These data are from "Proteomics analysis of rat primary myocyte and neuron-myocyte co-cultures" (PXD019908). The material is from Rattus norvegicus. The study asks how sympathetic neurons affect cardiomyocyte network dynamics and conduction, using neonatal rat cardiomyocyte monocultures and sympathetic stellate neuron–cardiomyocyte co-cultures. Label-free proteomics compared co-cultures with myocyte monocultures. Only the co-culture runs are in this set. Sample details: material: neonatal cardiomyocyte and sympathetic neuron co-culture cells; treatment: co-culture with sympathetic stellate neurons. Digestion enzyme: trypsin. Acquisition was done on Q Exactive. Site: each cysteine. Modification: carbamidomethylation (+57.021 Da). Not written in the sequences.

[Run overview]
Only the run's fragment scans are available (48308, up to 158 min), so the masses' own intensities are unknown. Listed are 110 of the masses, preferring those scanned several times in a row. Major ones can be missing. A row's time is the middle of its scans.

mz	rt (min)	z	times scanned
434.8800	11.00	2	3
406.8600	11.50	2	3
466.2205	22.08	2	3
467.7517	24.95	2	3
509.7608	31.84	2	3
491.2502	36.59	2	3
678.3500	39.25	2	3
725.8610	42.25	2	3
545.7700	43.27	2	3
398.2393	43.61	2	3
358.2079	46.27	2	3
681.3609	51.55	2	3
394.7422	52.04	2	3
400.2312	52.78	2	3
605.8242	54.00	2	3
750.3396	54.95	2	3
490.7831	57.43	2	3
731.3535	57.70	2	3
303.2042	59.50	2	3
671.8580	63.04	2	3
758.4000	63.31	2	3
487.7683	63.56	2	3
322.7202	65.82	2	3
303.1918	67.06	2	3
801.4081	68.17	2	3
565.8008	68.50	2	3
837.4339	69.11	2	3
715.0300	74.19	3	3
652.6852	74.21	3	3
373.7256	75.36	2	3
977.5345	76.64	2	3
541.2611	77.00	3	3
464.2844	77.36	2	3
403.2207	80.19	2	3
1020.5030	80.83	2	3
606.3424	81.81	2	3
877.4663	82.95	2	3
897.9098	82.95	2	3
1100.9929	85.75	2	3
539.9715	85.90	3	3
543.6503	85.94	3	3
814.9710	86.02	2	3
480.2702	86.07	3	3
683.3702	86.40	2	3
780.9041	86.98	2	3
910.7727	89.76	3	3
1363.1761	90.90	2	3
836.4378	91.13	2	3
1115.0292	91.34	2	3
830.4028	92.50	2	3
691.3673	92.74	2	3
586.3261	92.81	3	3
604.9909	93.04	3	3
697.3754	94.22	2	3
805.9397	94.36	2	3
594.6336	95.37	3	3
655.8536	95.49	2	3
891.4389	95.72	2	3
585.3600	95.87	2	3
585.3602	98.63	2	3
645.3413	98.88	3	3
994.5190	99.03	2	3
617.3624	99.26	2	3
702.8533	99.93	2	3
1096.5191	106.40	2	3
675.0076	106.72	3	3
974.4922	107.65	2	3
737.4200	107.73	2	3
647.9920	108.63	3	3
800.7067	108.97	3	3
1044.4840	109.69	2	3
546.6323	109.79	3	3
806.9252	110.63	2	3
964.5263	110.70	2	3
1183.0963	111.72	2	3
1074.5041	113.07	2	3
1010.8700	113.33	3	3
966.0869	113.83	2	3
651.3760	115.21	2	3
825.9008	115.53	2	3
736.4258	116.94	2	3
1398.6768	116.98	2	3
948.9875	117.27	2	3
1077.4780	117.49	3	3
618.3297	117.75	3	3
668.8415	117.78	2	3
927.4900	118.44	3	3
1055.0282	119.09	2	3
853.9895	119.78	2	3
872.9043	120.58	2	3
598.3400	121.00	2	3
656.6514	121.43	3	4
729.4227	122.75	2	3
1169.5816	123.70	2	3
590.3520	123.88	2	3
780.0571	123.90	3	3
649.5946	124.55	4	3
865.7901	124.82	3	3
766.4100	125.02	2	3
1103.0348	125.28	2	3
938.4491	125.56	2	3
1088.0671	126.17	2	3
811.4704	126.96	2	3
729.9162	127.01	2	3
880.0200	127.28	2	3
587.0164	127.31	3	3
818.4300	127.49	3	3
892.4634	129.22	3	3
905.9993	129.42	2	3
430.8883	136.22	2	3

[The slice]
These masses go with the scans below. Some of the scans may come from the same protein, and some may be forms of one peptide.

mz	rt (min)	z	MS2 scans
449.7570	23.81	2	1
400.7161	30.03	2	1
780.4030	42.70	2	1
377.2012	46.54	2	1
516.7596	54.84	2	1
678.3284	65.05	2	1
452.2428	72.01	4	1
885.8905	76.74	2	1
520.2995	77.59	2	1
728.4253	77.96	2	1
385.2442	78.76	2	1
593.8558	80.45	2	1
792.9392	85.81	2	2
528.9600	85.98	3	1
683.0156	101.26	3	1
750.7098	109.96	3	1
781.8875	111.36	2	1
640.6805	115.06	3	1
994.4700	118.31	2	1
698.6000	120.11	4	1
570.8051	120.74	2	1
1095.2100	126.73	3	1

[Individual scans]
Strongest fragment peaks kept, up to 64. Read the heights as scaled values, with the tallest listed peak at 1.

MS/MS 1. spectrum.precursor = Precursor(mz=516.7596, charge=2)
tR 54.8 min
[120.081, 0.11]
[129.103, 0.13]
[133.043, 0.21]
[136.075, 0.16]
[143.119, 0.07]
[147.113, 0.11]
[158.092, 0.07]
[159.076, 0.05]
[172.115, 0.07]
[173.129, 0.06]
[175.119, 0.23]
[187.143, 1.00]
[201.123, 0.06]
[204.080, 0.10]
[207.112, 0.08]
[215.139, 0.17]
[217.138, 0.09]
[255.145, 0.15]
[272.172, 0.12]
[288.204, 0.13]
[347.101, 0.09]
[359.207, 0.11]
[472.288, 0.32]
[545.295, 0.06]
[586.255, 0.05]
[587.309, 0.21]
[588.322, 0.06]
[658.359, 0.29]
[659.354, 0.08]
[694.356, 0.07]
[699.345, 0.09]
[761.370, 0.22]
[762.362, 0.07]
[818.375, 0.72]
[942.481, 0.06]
Assignments: y1+ +R (175.119), y2+ +P (272.172), y3+ +S (359.207), y4+ +L (472.288), y5+ +D (587.309), y6+ +A (658.359), y7+ +C (818.375), b2+ +TL (215.139), y1-NH3+ (158.092), y2-NH3+ (255.145), a2+ (187.143), internal LS-CO (173.129), internal LS (201.123), internal CAD (347.101), Imm-C(cam) (133.043)
Candidates:
* TLCADLSPR (prob. 0.99)

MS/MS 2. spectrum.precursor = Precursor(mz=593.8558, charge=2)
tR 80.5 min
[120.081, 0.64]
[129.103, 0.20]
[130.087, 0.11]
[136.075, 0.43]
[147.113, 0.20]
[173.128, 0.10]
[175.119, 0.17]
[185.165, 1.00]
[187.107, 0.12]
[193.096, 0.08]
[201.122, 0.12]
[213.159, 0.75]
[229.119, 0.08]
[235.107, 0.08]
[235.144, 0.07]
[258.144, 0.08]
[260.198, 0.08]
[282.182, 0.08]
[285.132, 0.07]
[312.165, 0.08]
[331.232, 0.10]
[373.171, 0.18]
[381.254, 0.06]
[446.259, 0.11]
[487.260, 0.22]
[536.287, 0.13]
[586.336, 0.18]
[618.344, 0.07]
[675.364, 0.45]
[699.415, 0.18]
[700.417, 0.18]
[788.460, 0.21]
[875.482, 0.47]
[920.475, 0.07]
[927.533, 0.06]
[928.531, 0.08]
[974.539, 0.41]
Assignments: y1+ +K (147.113), y2+ +L (260.198), y3+ +A (331.232), y4+ +D (446.259), y6+ +TA (618.344), y7+ +G (675.364), y8+ +L (788.460), y9+ +S (875.482), y10+ +V (974.539), b2+ +LV (213.159), y1-H2O+ (129.103), y1-NH3+ (130.087), b4-H2O+ (381.254), a2+ (185.165), internal SL-CO (173.128), internal VS (187.107), internal SL (201.122)
Candidates:
* LVVSLGTADALK (prob. 0.99)
Looks chimeric with: SGIDILVGTPGR [z=2] - y1+ (175.119), b3+ (258.144), b4+ (373.171), y5+ (487.260), y7+ (699.415)

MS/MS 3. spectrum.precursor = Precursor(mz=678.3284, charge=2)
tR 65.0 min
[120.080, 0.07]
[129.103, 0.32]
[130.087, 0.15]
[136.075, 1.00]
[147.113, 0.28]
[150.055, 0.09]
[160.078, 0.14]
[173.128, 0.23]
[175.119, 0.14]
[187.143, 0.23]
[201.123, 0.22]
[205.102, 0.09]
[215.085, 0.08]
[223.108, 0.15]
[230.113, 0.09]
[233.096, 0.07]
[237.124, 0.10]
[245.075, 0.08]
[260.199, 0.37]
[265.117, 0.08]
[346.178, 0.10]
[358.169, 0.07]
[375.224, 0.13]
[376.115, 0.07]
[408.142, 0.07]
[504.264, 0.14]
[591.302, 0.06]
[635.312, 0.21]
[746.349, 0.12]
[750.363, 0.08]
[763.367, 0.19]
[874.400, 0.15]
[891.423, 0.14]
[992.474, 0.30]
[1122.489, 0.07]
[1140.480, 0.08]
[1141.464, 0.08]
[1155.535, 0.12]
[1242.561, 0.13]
Assignments: y1+ +K (147.113), y2+ +L (260.199), y3+ +D (375.224), y4+ +E (504.264), y5+ +M (635.312), y6+ +Q (763.367), y7+ +Q (891.423), y8+ +T (992.474), y9+ +Y (1155.535), y10+ +S (1242.561), b2+ +LS (201.123), y1-H2O+ (129.103), y1-NH3+ (130.087), y6-NH3+ (746.349), y7-NH3+ (874.400), b3-H2O+ (346.178), a2+ (173.128), internal TQ (230.113), internal YT-CO (237.124), internal ED (245.075), internal YT (265.117), internal MED (376.115), Imm-Y (136.075)
Candidates:
* LSYTQQMEDLK (prob. 0.99)

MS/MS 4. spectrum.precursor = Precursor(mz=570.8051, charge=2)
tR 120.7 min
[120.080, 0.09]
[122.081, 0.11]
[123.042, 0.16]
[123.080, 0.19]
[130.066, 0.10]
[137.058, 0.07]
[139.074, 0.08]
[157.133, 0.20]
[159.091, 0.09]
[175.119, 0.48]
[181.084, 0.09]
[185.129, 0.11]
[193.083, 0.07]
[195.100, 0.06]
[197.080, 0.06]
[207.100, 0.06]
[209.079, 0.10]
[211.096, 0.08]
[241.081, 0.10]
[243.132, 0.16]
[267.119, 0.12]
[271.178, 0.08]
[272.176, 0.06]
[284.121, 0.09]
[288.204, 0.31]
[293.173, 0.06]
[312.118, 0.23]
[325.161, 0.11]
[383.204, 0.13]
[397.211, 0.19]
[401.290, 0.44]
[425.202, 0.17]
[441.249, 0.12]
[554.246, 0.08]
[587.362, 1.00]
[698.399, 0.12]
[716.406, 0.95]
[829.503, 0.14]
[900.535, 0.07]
Assignments: y1+ +R (175.119), y2+ +L (288.204), y3+ +L (401.290), y4+ +W (587.362), y5+ +E (716.406), y6+ +L (829.503), y7+ +A (900.535), b2+ +[Gln->pyro-Glu]-QE (241.081), b3+ +A (312.118), b4+ +L (425.202), b5+ +E (554.246), y2-NH3+ (271.178), y5-H2O+ (698.399), a3+ (284.121), internal AL-CO (157.133), internal AL (185.129), internal LE (243.132), Imm-W (159.091)
Candidates:
* [Gln->pyro-Glu]-QEALEWLLR (prob. 0.99)

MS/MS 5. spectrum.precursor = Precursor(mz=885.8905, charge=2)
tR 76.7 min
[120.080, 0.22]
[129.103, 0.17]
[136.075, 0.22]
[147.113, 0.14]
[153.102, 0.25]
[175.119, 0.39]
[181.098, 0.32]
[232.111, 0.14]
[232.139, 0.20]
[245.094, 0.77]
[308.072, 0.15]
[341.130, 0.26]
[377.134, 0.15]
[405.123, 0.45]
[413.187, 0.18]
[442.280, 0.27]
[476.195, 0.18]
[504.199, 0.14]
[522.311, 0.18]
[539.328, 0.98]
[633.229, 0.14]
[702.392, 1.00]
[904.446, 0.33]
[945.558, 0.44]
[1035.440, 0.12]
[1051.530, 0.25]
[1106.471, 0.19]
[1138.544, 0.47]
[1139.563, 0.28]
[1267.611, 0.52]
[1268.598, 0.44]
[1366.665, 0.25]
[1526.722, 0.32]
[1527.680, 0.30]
Assignments: y1+ +R (175.119), y2+ +G (232.139), y4+ +PL (442.280), y5+ +P (539.328), y6+ +Y (702.392), y8+ +SD (904.446), y9+ +F (1051.530), y10+ +S (1138.544), y11+ +E (1267.611), y12+ +V (1366.665), y13+ +C (1526.722), b2+ +PM[Oxidation] (245.094), b3+ +C (405.123), b4+ +V (504.199), b5+ +E (633.229), y5-NH3+ (522.311), b2-CH4SO+ (181.098), b3-CH4SO+ (341.130), a3+ (377.134), a4+ (476.195), internal M[Oxidation]C (308.072), Imm-F (120.080), Imm-Y (136.075)
Candidates:
* PM[Oxidation]CVESFSDYPPLGR (prob. 0.75)
* P[Oxidation]MCVESFSDYPPLGR (prob. 0.25)

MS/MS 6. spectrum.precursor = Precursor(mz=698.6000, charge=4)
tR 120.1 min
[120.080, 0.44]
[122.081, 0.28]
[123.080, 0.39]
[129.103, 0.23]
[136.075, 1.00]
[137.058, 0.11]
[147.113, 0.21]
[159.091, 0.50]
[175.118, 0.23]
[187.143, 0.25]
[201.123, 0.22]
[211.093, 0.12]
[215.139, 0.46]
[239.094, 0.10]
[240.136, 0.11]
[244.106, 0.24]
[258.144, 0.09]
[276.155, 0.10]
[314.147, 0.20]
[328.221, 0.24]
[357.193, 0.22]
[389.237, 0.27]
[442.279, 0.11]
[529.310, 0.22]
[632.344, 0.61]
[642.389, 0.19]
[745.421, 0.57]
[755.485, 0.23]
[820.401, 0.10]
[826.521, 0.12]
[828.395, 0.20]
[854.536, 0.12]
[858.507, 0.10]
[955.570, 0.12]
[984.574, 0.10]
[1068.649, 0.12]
Assignments: y1+ +K (147.113), y2+ +E (276.155), y3+ +L (389.237), y5+ +GW (632.344), y6+ +L (745.421), y7+ +I (858.507), b15++ (828.395), y1-H2O+ (129.103), y2-H2O+ (258.144), internal SL (201.123), internal GW (244.106), internal LGW (357.193), Imm-F (120.080), Imm-Y (136.075), Imm-W (159.091)
Candidates:
* QEAHFSLVHYAGTVDYNILGWLEK selected as M+1 (prob. 0.70)
* QEAHFSLVHYAGTVDYN[Deamidated]ILGWLEK (prob. 0.20)

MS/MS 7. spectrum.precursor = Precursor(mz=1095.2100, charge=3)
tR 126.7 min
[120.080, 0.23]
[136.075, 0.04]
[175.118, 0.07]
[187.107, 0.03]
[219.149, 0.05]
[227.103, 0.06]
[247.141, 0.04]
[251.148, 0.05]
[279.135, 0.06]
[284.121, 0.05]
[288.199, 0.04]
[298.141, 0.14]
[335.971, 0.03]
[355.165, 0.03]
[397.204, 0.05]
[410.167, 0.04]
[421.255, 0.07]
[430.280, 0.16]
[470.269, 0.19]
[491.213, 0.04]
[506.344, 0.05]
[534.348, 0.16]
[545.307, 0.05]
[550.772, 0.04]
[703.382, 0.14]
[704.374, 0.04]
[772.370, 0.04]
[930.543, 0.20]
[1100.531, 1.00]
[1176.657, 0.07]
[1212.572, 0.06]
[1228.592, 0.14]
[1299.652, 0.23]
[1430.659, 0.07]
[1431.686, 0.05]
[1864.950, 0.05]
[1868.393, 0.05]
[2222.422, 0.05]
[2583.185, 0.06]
Assignments: y1+ +R (175.118), y2+ +L (288.199), y4+ +AA (430.280), y5+ +D (545.307), y7+ +SA (703.382), y11+ (1100.531), y11++ (550.772), y12+ +Q (1228.592), y13+ +A (1299.652), y14+ +M (1430.659), y27++ (1431.686), b2+ +LH (251.148), b4+ +LG (421.255), b5+ +I (534.348), b9+ (930.543), b11+ +FV (1176.657), a5+ (506.344), internal PE (227.103), internal PEA (298.141), internal FVED (491.213), Imm-F (120.080)
Candidates:
* LHLGIPEAVFVEDVDAFMAQPGNESADAALR selected as M+1 (prob. 0.90)

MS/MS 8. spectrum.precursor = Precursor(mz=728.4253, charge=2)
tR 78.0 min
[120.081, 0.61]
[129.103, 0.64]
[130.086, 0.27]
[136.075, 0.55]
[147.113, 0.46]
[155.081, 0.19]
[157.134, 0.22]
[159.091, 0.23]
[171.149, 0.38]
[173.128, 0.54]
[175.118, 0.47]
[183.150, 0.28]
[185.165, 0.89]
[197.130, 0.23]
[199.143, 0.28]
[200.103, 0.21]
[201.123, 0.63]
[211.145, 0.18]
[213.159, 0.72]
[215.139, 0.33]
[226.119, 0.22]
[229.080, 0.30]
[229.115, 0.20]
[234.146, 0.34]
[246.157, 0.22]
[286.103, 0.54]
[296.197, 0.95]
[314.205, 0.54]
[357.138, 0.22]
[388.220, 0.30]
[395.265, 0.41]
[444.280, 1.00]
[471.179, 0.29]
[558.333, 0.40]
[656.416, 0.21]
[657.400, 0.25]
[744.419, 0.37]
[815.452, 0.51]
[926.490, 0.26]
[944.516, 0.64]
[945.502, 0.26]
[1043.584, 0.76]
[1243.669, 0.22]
Assignments: y1+ +K (147.113), y2+ +S (234.146), y4+ +PI (444.280), y5+ +N (558.333), y6+ +V (657.400), y7+ +S (744.419), y8+ +A (815.452), y9+ +E (944.516), y10+ +V (1043.584), y12+ +TV (1243.669), b2+ +VL (213.159), b3+ +T (314.205), y1-H2O+ (129.103), y1-NH3+ (130.086), y9-H2O+ (926.490), b3-H2O+ (296.197), b4-H2O+ (395.265), a2+ (185.165), internal VV-CO (171.149), internal TV-CO (173.128), internal PI-CO (183.150), internal LT-H2O (197.130), internal VV (199.143), internal TV (201.123), internal PI (211.145), internal LT (215.139)
Candidates:
* VLTVVEASVNPISK (prob. 0.99)

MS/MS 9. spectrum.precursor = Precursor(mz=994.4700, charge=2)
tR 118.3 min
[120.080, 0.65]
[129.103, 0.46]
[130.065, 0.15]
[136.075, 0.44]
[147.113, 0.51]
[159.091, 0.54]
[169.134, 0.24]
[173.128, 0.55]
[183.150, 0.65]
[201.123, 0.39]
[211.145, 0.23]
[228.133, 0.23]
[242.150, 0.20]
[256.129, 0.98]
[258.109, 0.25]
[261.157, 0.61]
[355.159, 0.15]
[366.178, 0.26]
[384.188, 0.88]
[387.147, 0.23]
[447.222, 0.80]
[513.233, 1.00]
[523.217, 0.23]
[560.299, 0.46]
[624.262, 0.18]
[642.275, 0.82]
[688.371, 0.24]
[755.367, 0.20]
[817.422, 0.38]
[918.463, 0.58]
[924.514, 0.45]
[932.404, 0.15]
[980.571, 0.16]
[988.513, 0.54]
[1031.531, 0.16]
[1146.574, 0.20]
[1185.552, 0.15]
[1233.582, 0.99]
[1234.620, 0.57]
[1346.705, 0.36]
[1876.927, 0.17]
Assignments: y1+ +K (147.113), y3+ +GG (261.157), y5+ +GE (447.222), y6+ +L (560.299), y7+ +Q (688.371), y9+ +TE (918.463), y10+ +L (1031.531), y11+ +D (1146.574), y12+ +S (1233.582), y13+ +I (1346.705), b2+ +[Formyl]-NL (256.129), b3+ +Q (384.188), b4+ +E (513.233), b5+ +E (642.275), b6+ +I (755.367), y1-H2O+ (129.103), b3-H2O+ (366.178), b5-H2O+ (624.262), a2+ (228.133), internal IS-CO (173.128), internal IS (201.123), internal LQ (242.150), internal QE (258.109)
Candidates:
* [Formyl]-NLQEEISDLTEQLGEGGK (prob. 0.85)

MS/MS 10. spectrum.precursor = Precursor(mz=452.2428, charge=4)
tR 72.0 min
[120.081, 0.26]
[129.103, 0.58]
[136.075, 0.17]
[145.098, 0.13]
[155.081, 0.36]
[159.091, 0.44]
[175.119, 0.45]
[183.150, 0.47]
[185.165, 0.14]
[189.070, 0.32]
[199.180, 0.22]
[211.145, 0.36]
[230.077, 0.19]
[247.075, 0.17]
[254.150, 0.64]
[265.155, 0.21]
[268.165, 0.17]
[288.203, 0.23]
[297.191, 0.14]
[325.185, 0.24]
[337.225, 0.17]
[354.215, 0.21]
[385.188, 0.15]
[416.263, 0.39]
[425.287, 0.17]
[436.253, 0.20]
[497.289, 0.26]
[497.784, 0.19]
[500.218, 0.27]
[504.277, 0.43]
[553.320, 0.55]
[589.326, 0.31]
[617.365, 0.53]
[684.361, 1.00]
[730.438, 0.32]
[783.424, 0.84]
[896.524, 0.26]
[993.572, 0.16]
Assignments: y1+ +R (175.119), y2+ +L (288.203), y3+ +Q (416.263), y4+ +H (553.320), y5+ +M (684.361), y6+ +V (783.424), y7+ +L (896.524), y8+ +P (993.572), y8++ (497.289), b3+ +KAP (297.191), b4+ +G (354.215), b5-NH3+ (436.253), internal PGV (254.150), internal NPL (325.185), internal PGVM (385.188), internal PGVMD (500.218)
Candidates:
* KAPGVMDNPLVMHQLR (prob. 0.99)

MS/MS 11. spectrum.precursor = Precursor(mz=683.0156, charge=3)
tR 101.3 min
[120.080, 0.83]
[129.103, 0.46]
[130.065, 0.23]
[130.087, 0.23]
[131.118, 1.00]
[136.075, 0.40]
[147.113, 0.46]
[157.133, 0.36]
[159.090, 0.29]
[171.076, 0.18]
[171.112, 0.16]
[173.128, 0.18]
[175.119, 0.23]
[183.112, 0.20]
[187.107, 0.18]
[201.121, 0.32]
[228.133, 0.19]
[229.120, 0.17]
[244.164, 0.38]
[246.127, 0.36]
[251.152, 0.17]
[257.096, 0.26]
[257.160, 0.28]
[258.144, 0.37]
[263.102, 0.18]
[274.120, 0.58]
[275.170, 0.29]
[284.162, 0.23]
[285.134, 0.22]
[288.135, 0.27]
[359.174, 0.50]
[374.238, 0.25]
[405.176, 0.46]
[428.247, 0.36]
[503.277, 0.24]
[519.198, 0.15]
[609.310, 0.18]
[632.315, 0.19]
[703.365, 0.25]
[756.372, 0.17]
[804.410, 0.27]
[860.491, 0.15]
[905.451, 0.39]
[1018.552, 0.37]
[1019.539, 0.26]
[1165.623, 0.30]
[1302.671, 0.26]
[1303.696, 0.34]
Assignments: y1+ +K (147.113), y2+ +Q (275.170), y3+ +V (374.238), y4+ +E (503.277), y5+ +E (632.315), y6+ +A (703.365), y7+ +T (804.410), y8+ +T (905.451), y9+ +L (1018.552), y10+ +F (1165.623), y11+ +H (1302.671), b2+ +LC (274.120), y1-H2O+ (129.103), y1-NH3+ (130.087), y2-H2O+ (257.160), y2-NH3+ (258.144), a2+ (246.127), internal EV-CO (201.121), internal VQ (228.133), internal EV (229.120), internal IH (251.152), internal HF (285.134), internal TW (288.135), internal CTWA (519.198), Imm-F (120.080), Imm-W (159.090)
Candidates:
* LCTWAIHFLTTAEEVQK (prob. 0.99)

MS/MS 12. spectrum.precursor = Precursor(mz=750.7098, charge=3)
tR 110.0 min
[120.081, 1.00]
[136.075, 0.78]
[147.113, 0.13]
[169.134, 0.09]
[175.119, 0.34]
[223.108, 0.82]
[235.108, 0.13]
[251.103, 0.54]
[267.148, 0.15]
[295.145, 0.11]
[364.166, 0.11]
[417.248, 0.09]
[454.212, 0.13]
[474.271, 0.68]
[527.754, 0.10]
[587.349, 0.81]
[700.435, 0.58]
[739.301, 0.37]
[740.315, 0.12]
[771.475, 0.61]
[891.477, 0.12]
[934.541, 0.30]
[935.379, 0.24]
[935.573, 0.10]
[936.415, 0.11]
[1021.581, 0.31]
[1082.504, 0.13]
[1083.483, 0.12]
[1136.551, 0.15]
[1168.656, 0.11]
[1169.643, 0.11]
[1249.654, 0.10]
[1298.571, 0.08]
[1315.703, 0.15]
Assignments: y1+ +R (175.119), y3+ +LE (417.248), y4+ +G (474.271), y5+ +I (587.349), y6+ +I (700.435), y7+ +A (771.475), y8+ +Y (934.541), y9+ +S (1021.581), y10+ +F (1168.656), y11+ +F (1315.703), b7+ (739.301), b10+ +PVF (1082.504), b12-H2O+ (1298.571), internal SY-CO (223.108), internal FS (235.108), internal SY (251.103), internal FF-CO (267.148), internal FF (295.145), Imm-F (120.081), Imm-Y (136.075)
Candidates:
* GSDVEHNPVFFSYAIIGLER (prob. 0.99)

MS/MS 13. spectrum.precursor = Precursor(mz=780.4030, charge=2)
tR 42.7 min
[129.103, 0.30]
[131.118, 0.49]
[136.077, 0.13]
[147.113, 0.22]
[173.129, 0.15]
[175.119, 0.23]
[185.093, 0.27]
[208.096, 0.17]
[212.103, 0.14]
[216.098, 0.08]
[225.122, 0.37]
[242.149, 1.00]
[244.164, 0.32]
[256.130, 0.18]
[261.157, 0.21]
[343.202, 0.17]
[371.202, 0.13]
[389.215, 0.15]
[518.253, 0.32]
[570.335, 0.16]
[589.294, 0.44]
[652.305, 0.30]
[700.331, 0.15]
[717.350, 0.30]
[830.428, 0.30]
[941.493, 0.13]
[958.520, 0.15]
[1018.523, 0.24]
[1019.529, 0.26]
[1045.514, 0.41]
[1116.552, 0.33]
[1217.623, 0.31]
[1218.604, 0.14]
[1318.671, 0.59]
Assignments: y1+ +K (147.113), y2+ +N (261.157), y3+ +Q (389.215), y4+ +E (518.253), y5+ +A (589.294), y6+ +Q (717.350), y7+ +L (830.428), y9+ +SQ (1045.514), y10+ +A (1116.552), y11+ +T (1217.623), y12+ +T (1318.671), b2+ +LQ (242.149), b3+ +T (343.202), y1-H2O+ (129.103), y3-H2O+ (371.202), y6-NH3+ (700.331), b2-NH3+ (225.122), internal SQ (216.098)
Candidates:
* LQTTASQLQAEQNK (prob. 0.99)

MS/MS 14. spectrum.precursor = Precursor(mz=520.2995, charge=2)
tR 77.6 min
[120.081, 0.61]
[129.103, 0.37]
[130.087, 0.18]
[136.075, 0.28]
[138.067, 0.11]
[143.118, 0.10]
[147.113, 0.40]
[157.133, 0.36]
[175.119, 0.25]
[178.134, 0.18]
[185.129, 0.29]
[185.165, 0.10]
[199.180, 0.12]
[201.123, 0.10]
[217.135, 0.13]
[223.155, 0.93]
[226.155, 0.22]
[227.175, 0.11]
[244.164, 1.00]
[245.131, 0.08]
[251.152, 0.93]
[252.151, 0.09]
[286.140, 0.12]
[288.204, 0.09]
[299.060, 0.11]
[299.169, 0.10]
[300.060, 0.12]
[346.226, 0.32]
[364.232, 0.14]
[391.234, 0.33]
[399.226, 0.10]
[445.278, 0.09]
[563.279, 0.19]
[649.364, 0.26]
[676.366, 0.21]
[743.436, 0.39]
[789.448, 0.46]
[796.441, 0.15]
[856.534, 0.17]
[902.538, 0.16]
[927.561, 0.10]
Assignments: y1+ +K (147.113), y2+ +P (244.164), y3+ +F (391.234), y5+ +GD (563.279), y6+ +L (676.366), y7+ +L (789.448), y8+ +L (902.538), b2+ +HL (251.152), b3+ +L (364.232), b6+ +LGD (649.364), b7+ +F (796.441), y1-H2O+ (129.103), y1-NH3+ (130.087), y2-H2O+ (226.155), b3-H2O+ (346.226), a2+ (223.155), internal LL-CO (199.180), internal LL (227.175), internal LGD (286.140), internal LLGD (399.226), Imm-F (120.081)
Candidates:
* HLLLGDFPK (prob. 0.99)

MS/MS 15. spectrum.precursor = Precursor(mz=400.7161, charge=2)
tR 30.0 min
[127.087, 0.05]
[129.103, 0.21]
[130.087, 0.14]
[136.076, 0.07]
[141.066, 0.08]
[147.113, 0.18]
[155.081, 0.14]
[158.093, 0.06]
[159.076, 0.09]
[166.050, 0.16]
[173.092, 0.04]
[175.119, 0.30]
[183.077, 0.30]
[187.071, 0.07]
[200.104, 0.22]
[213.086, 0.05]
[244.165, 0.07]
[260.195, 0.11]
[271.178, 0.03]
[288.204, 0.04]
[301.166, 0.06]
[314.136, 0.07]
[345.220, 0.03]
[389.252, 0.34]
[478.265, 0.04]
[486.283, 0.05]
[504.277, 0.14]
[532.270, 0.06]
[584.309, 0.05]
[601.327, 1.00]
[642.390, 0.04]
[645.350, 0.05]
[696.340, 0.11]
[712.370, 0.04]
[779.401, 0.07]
Assignments: y1+ +R (175.119), y2+ +L (288.204), y3+ +T (389.252), y4+ +D (504.277), y5+ +P (601.327), y5++ (301.166), b2+ +AQ (200.104), y1-NH3+ (158.093), y2-NH3+ (271.178), y5-NH3+ (584.309), y6-NH3+ (712.370), b2-NH3+ (183.077), internal PD (213.086), internal PDT (314.136)
Candidates:
* AQPDTLR (prob. 0.99)

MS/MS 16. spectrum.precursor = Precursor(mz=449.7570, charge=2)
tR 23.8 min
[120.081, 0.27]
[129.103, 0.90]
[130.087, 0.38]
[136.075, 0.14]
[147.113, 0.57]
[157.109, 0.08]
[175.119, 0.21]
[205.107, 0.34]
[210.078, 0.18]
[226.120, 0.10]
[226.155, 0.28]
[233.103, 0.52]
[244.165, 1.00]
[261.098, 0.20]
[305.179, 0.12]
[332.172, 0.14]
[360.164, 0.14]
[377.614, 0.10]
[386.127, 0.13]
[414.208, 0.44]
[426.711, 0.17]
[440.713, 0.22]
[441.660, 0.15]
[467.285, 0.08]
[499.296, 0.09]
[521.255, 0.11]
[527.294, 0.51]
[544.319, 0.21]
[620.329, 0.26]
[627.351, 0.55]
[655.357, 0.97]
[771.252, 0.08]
Assignments: y1+ +K (147.113), y2+ +P (244.165), b3+ +RQE (414.208), b4+ +L (527.294), b5+ +Q (655.357), y1-H2O+ (129.103), y1-NH3+ (130.087), y2-H2O+ (226.155), a4+ (499.296), internal QP (226.120)
Candidates:
* RQELQPK (prob. 0.98)

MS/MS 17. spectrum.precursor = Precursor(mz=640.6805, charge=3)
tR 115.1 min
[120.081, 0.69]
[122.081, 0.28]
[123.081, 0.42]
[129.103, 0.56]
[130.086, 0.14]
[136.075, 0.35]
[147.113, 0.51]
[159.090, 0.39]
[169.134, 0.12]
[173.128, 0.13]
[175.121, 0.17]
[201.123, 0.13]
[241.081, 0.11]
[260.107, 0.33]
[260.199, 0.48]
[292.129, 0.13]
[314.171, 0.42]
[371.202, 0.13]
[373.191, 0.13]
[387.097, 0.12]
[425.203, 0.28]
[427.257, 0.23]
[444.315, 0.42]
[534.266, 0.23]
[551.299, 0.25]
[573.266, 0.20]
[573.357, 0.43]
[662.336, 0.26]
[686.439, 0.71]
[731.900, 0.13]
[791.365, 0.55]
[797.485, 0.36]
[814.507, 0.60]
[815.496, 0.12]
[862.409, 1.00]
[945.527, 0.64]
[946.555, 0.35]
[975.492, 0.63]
Assignments: y1+ +K (147.113), y2+ +L (260.199), y4+ +AI (444.315), y5+ +E (573.357), y6+ +L (686.439), y7+ +Q (814.507), y8+ +M (945.527), b3+ +KNQ (371.202), b4+ +Y (534.266), b5+ +Q (662.336), b6+ +E (791.365), b7+ +A (862.409), b8+ +L (975.492), y1-H2O+ (129.103), y1-NH3+ (130.086), y7-NH3+ (797.485), internal MQ (260.107), internal QY (292.129), internal EAL (314.171), internal LMQ (373.191), internal LEAI (427.257), Imm-Y (136.075)
Candidates:
* KNQYQEALMQLEAILK (prob. 0.99)

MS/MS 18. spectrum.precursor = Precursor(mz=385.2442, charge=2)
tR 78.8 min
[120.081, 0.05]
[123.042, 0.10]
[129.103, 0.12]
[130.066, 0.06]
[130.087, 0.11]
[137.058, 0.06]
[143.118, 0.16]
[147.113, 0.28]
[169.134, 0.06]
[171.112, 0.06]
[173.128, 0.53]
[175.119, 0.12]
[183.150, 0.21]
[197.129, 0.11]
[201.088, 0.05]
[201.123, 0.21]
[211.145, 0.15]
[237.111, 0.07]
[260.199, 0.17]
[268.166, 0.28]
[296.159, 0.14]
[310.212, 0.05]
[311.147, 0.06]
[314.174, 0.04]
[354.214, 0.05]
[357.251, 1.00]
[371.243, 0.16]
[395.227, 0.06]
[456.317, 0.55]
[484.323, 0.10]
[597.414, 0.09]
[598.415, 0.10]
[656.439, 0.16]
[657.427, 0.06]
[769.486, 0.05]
Assignments: y1+ +K (147.113), y2+ +L (260.199), y3+ +P (357.251), y4+ +V (456.317), y6+ +SI (656.439), b2+ +[Acetyl]-AS (201.088), b3+ +I (314.174), y1-H2O+ (129.103), y1-NH3+ (130.087), b3-H2O+ (296.159), b4-H2O+ (395.227), p+ (769.486), internal VP-CO (169.134), internal SI-CO (173.128), internal PL-CO (183.150), internal VP (197.129), internal SI (201.123), internal PL (211.145), internal IVP (310.212)
Candidates:
* [Acetyl]-ASIVPLK (prob. 0.99)

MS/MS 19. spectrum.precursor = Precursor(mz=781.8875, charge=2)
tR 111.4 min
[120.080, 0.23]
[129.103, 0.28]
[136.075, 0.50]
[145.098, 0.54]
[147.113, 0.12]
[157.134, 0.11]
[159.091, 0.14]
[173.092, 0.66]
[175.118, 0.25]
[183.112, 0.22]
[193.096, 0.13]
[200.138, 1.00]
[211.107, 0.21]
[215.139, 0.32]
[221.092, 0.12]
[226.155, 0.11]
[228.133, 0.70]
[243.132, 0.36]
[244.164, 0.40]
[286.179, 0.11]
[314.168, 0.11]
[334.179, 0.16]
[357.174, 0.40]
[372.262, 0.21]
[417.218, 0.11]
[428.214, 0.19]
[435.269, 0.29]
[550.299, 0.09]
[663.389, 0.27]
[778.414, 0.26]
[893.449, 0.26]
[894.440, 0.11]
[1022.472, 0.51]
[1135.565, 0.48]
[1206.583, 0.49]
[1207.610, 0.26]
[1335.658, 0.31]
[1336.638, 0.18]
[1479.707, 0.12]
Assignments: y1+ +R (175.118), y3+ +FL (435.269), y4+ +D (550.299), y5+ +L (663.389), y6+ +D (778.414), y7+ +D (893.449), y8+ +E (1022.472), y9+ +L (1135.565), y10+ +A (1206.583), y11+ +E (1335.658), b2+ +NL (228.133), b3+ +E (357.174), b4+ +A (428.214), b2-NH3+ (211.107), a2+ (200.138), internal LE-CO (215.139), internal LE (243.132), internal LEA (314.168), Imm-F (120.080)
Candidates:
* NLEALEDDLDFLR (prob. 0.99)

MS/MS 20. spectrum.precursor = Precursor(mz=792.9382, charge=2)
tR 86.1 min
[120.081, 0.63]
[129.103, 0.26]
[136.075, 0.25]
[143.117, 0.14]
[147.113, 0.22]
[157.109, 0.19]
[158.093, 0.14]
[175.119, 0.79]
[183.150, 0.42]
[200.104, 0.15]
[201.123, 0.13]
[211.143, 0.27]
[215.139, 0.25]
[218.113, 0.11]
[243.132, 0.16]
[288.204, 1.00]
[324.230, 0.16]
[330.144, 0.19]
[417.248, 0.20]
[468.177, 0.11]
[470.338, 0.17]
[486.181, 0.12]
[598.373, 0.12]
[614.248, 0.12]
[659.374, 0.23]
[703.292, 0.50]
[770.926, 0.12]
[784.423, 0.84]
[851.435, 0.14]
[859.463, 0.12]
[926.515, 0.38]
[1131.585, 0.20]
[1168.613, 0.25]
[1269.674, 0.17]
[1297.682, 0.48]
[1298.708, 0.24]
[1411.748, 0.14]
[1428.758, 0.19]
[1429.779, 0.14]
Assignments: y1+ +R (175.119), y2+ +L (288.204), y3+ +E (417.248), y5+ +LE (659.374), y7+ +AE (859.463), y12+ (1428.758), b5+ (598.373), b8+ +QAE (926.515), b10+ +LE (1168.613), b11+ +E (1297.682), y1-H2O+ (157.109), y1-NH3+ (158.093), y12-NH3+ (1411.748), p-NH3++ (784.423), internal QA (200.104), internal TL (215.139)
Candidates:
* RNTLLQAELEELR (prob. 0.99)

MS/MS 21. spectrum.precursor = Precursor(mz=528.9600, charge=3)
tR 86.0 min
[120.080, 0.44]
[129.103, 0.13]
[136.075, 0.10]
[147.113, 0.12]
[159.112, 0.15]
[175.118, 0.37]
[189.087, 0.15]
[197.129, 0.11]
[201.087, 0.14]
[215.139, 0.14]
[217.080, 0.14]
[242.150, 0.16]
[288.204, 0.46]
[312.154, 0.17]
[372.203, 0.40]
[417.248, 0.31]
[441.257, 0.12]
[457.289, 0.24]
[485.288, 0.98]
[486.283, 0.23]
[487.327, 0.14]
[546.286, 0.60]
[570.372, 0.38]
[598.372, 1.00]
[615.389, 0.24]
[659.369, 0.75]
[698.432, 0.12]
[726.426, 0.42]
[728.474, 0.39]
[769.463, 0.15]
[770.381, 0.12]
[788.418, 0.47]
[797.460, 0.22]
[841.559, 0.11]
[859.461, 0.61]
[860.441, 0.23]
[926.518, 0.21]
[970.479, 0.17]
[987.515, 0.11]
The same neutral mass as scan 20, at another charge and at about the same time. The peaks in common include that scan's b5+, b8+, y1+, y2+, y3+, y5+ and y7+.
Assignments: y1+ +R (175.118), y2+ +L (288.204), y3+ +E (417.248), y4+ +E (546.286), y5+ +L (659.369), y6+ +E (788.418), y7+ +A (859.461), y8+ +Q (987.515), b3+ +RNT (372.203), b4+ +L (485.288), b5+ +L (598.372), b6+ +Q (726.426), b7+ +A (797.460), b8+ +E (926.518), y8-NH3+ (970.479), a4+ (457.289), a5+ (570.372), a6+ (698.432), internal TL-H2O (197.129), internal AE (201.087), internal TL (215.139), internal LQ (242.150)
Candidates:
* RNTLLQAELEELR (prob. 0.99)

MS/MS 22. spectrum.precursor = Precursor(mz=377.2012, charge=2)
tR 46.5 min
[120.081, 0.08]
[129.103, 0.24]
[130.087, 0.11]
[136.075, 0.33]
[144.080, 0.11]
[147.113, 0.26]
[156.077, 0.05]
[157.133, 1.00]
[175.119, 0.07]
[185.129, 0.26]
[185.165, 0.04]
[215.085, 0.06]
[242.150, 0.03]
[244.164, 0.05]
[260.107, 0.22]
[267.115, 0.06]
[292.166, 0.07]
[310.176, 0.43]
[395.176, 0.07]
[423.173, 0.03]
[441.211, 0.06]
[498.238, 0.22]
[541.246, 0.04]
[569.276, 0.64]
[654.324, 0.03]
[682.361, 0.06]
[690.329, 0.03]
Assignments: y1+ +K (147.113), y2+ +Y (310.176), y4+ +GM (498.238), y5+ +A (569.276), y6+ +L (682.361), b2+ +AL (185.129), y1-H2O+ (129.103), y1-NH3+ (130.087), y2-H2O+ (292.166), a2+ (157.133), internal LAG (242.150), internal AGM (260.107), internal AGMY (423.173), Imm-Y (136.075)
Candidates:
* ALAGMYK (prob. 0.95)

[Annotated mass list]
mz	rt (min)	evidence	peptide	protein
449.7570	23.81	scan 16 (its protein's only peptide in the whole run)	RQELQPK	Tbcc (rests on one peptide)
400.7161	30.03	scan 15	AQPDTLR	Rhog
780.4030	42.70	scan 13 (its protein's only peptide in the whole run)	LQTTASQLQAEQNK	Filip1l (rests on one peptide)
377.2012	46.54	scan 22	ALAGMYK	Prrc1
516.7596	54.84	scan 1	TLCADLSPR	Xpnpep1
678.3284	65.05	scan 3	LSYTQQMEDLK	Myh6
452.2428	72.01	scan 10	KAPGVMDNPLVMHQLR	Myh6
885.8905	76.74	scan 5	PM[Oxidation]CVESFSDYPPLGR (site uncertain)	Eef1a1
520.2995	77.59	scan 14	HLLLGDFPK	Lclat1
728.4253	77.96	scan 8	VLTVVEASVNPISK	Erbin
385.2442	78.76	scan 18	[Acetyl]-ASIVPLK	Atp5mf
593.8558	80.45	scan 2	LVVSLGTADALK	Cyp20a1
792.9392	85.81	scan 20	RNTLLQAELEELR	Myh6
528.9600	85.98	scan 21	RNTLLQAELEELR	Myh6
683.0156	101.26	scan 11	LCTWAIHFLTTAEEVQK	Cyp20a1
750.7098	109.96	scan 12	GSDVEHNPVFFSYAIIGLER	Xpnpep1
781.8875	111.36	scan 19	NLEALEDDLDFLR	Vbp1
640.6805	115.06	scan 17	KNQYQEALMQLEAILK	Cyp20a1
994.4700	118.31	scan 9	[Formyl]-NLQEEISDLTEQLGEGGK	Myh6
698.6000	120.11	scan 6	QEAHFSLVHYAGTVDYNILGWLEK selected as M+1 (uncertain)	Myh6
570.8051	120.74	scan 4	[Gln->pyro-Glu]-QEALEWLLR	Xpnpep1
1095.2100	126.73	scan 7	LHLGIPEAVFVEDVDAFMAQPGNESADAALR selected as M+1	Vbp1

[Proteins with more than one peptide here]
- Scans 1, 4 and 12: 3 peptides of Xaa-Pro aminopeptidase 1 (Xpnpep1, O54975). These scans cover residues 213-232, 277-285 and 606-614 of its 623 residues.
- Scans 2, 11 and 17: 3 peptides of Cytochrome P450 20A1 (Cyp20a1, Q6P7D4). These scans cover residues 77-88, 221-236 and 284-300 of its 462 residues.
- Scans 3, 6, 9, 10, 20 and 21: 5 peptides of Myosin-6 (Myh6, P02563). These scans cover residues 573-596, 680-695, 1307-1317, 1505-1522 and 1678-1690 of its 1938 residues.
- Scans 7 and 19: 2 peptides of Prefoldin subunit 3 (Vbp1, A6KU95). These scans cover residues 18-48 and 151-163 of its 172 residues.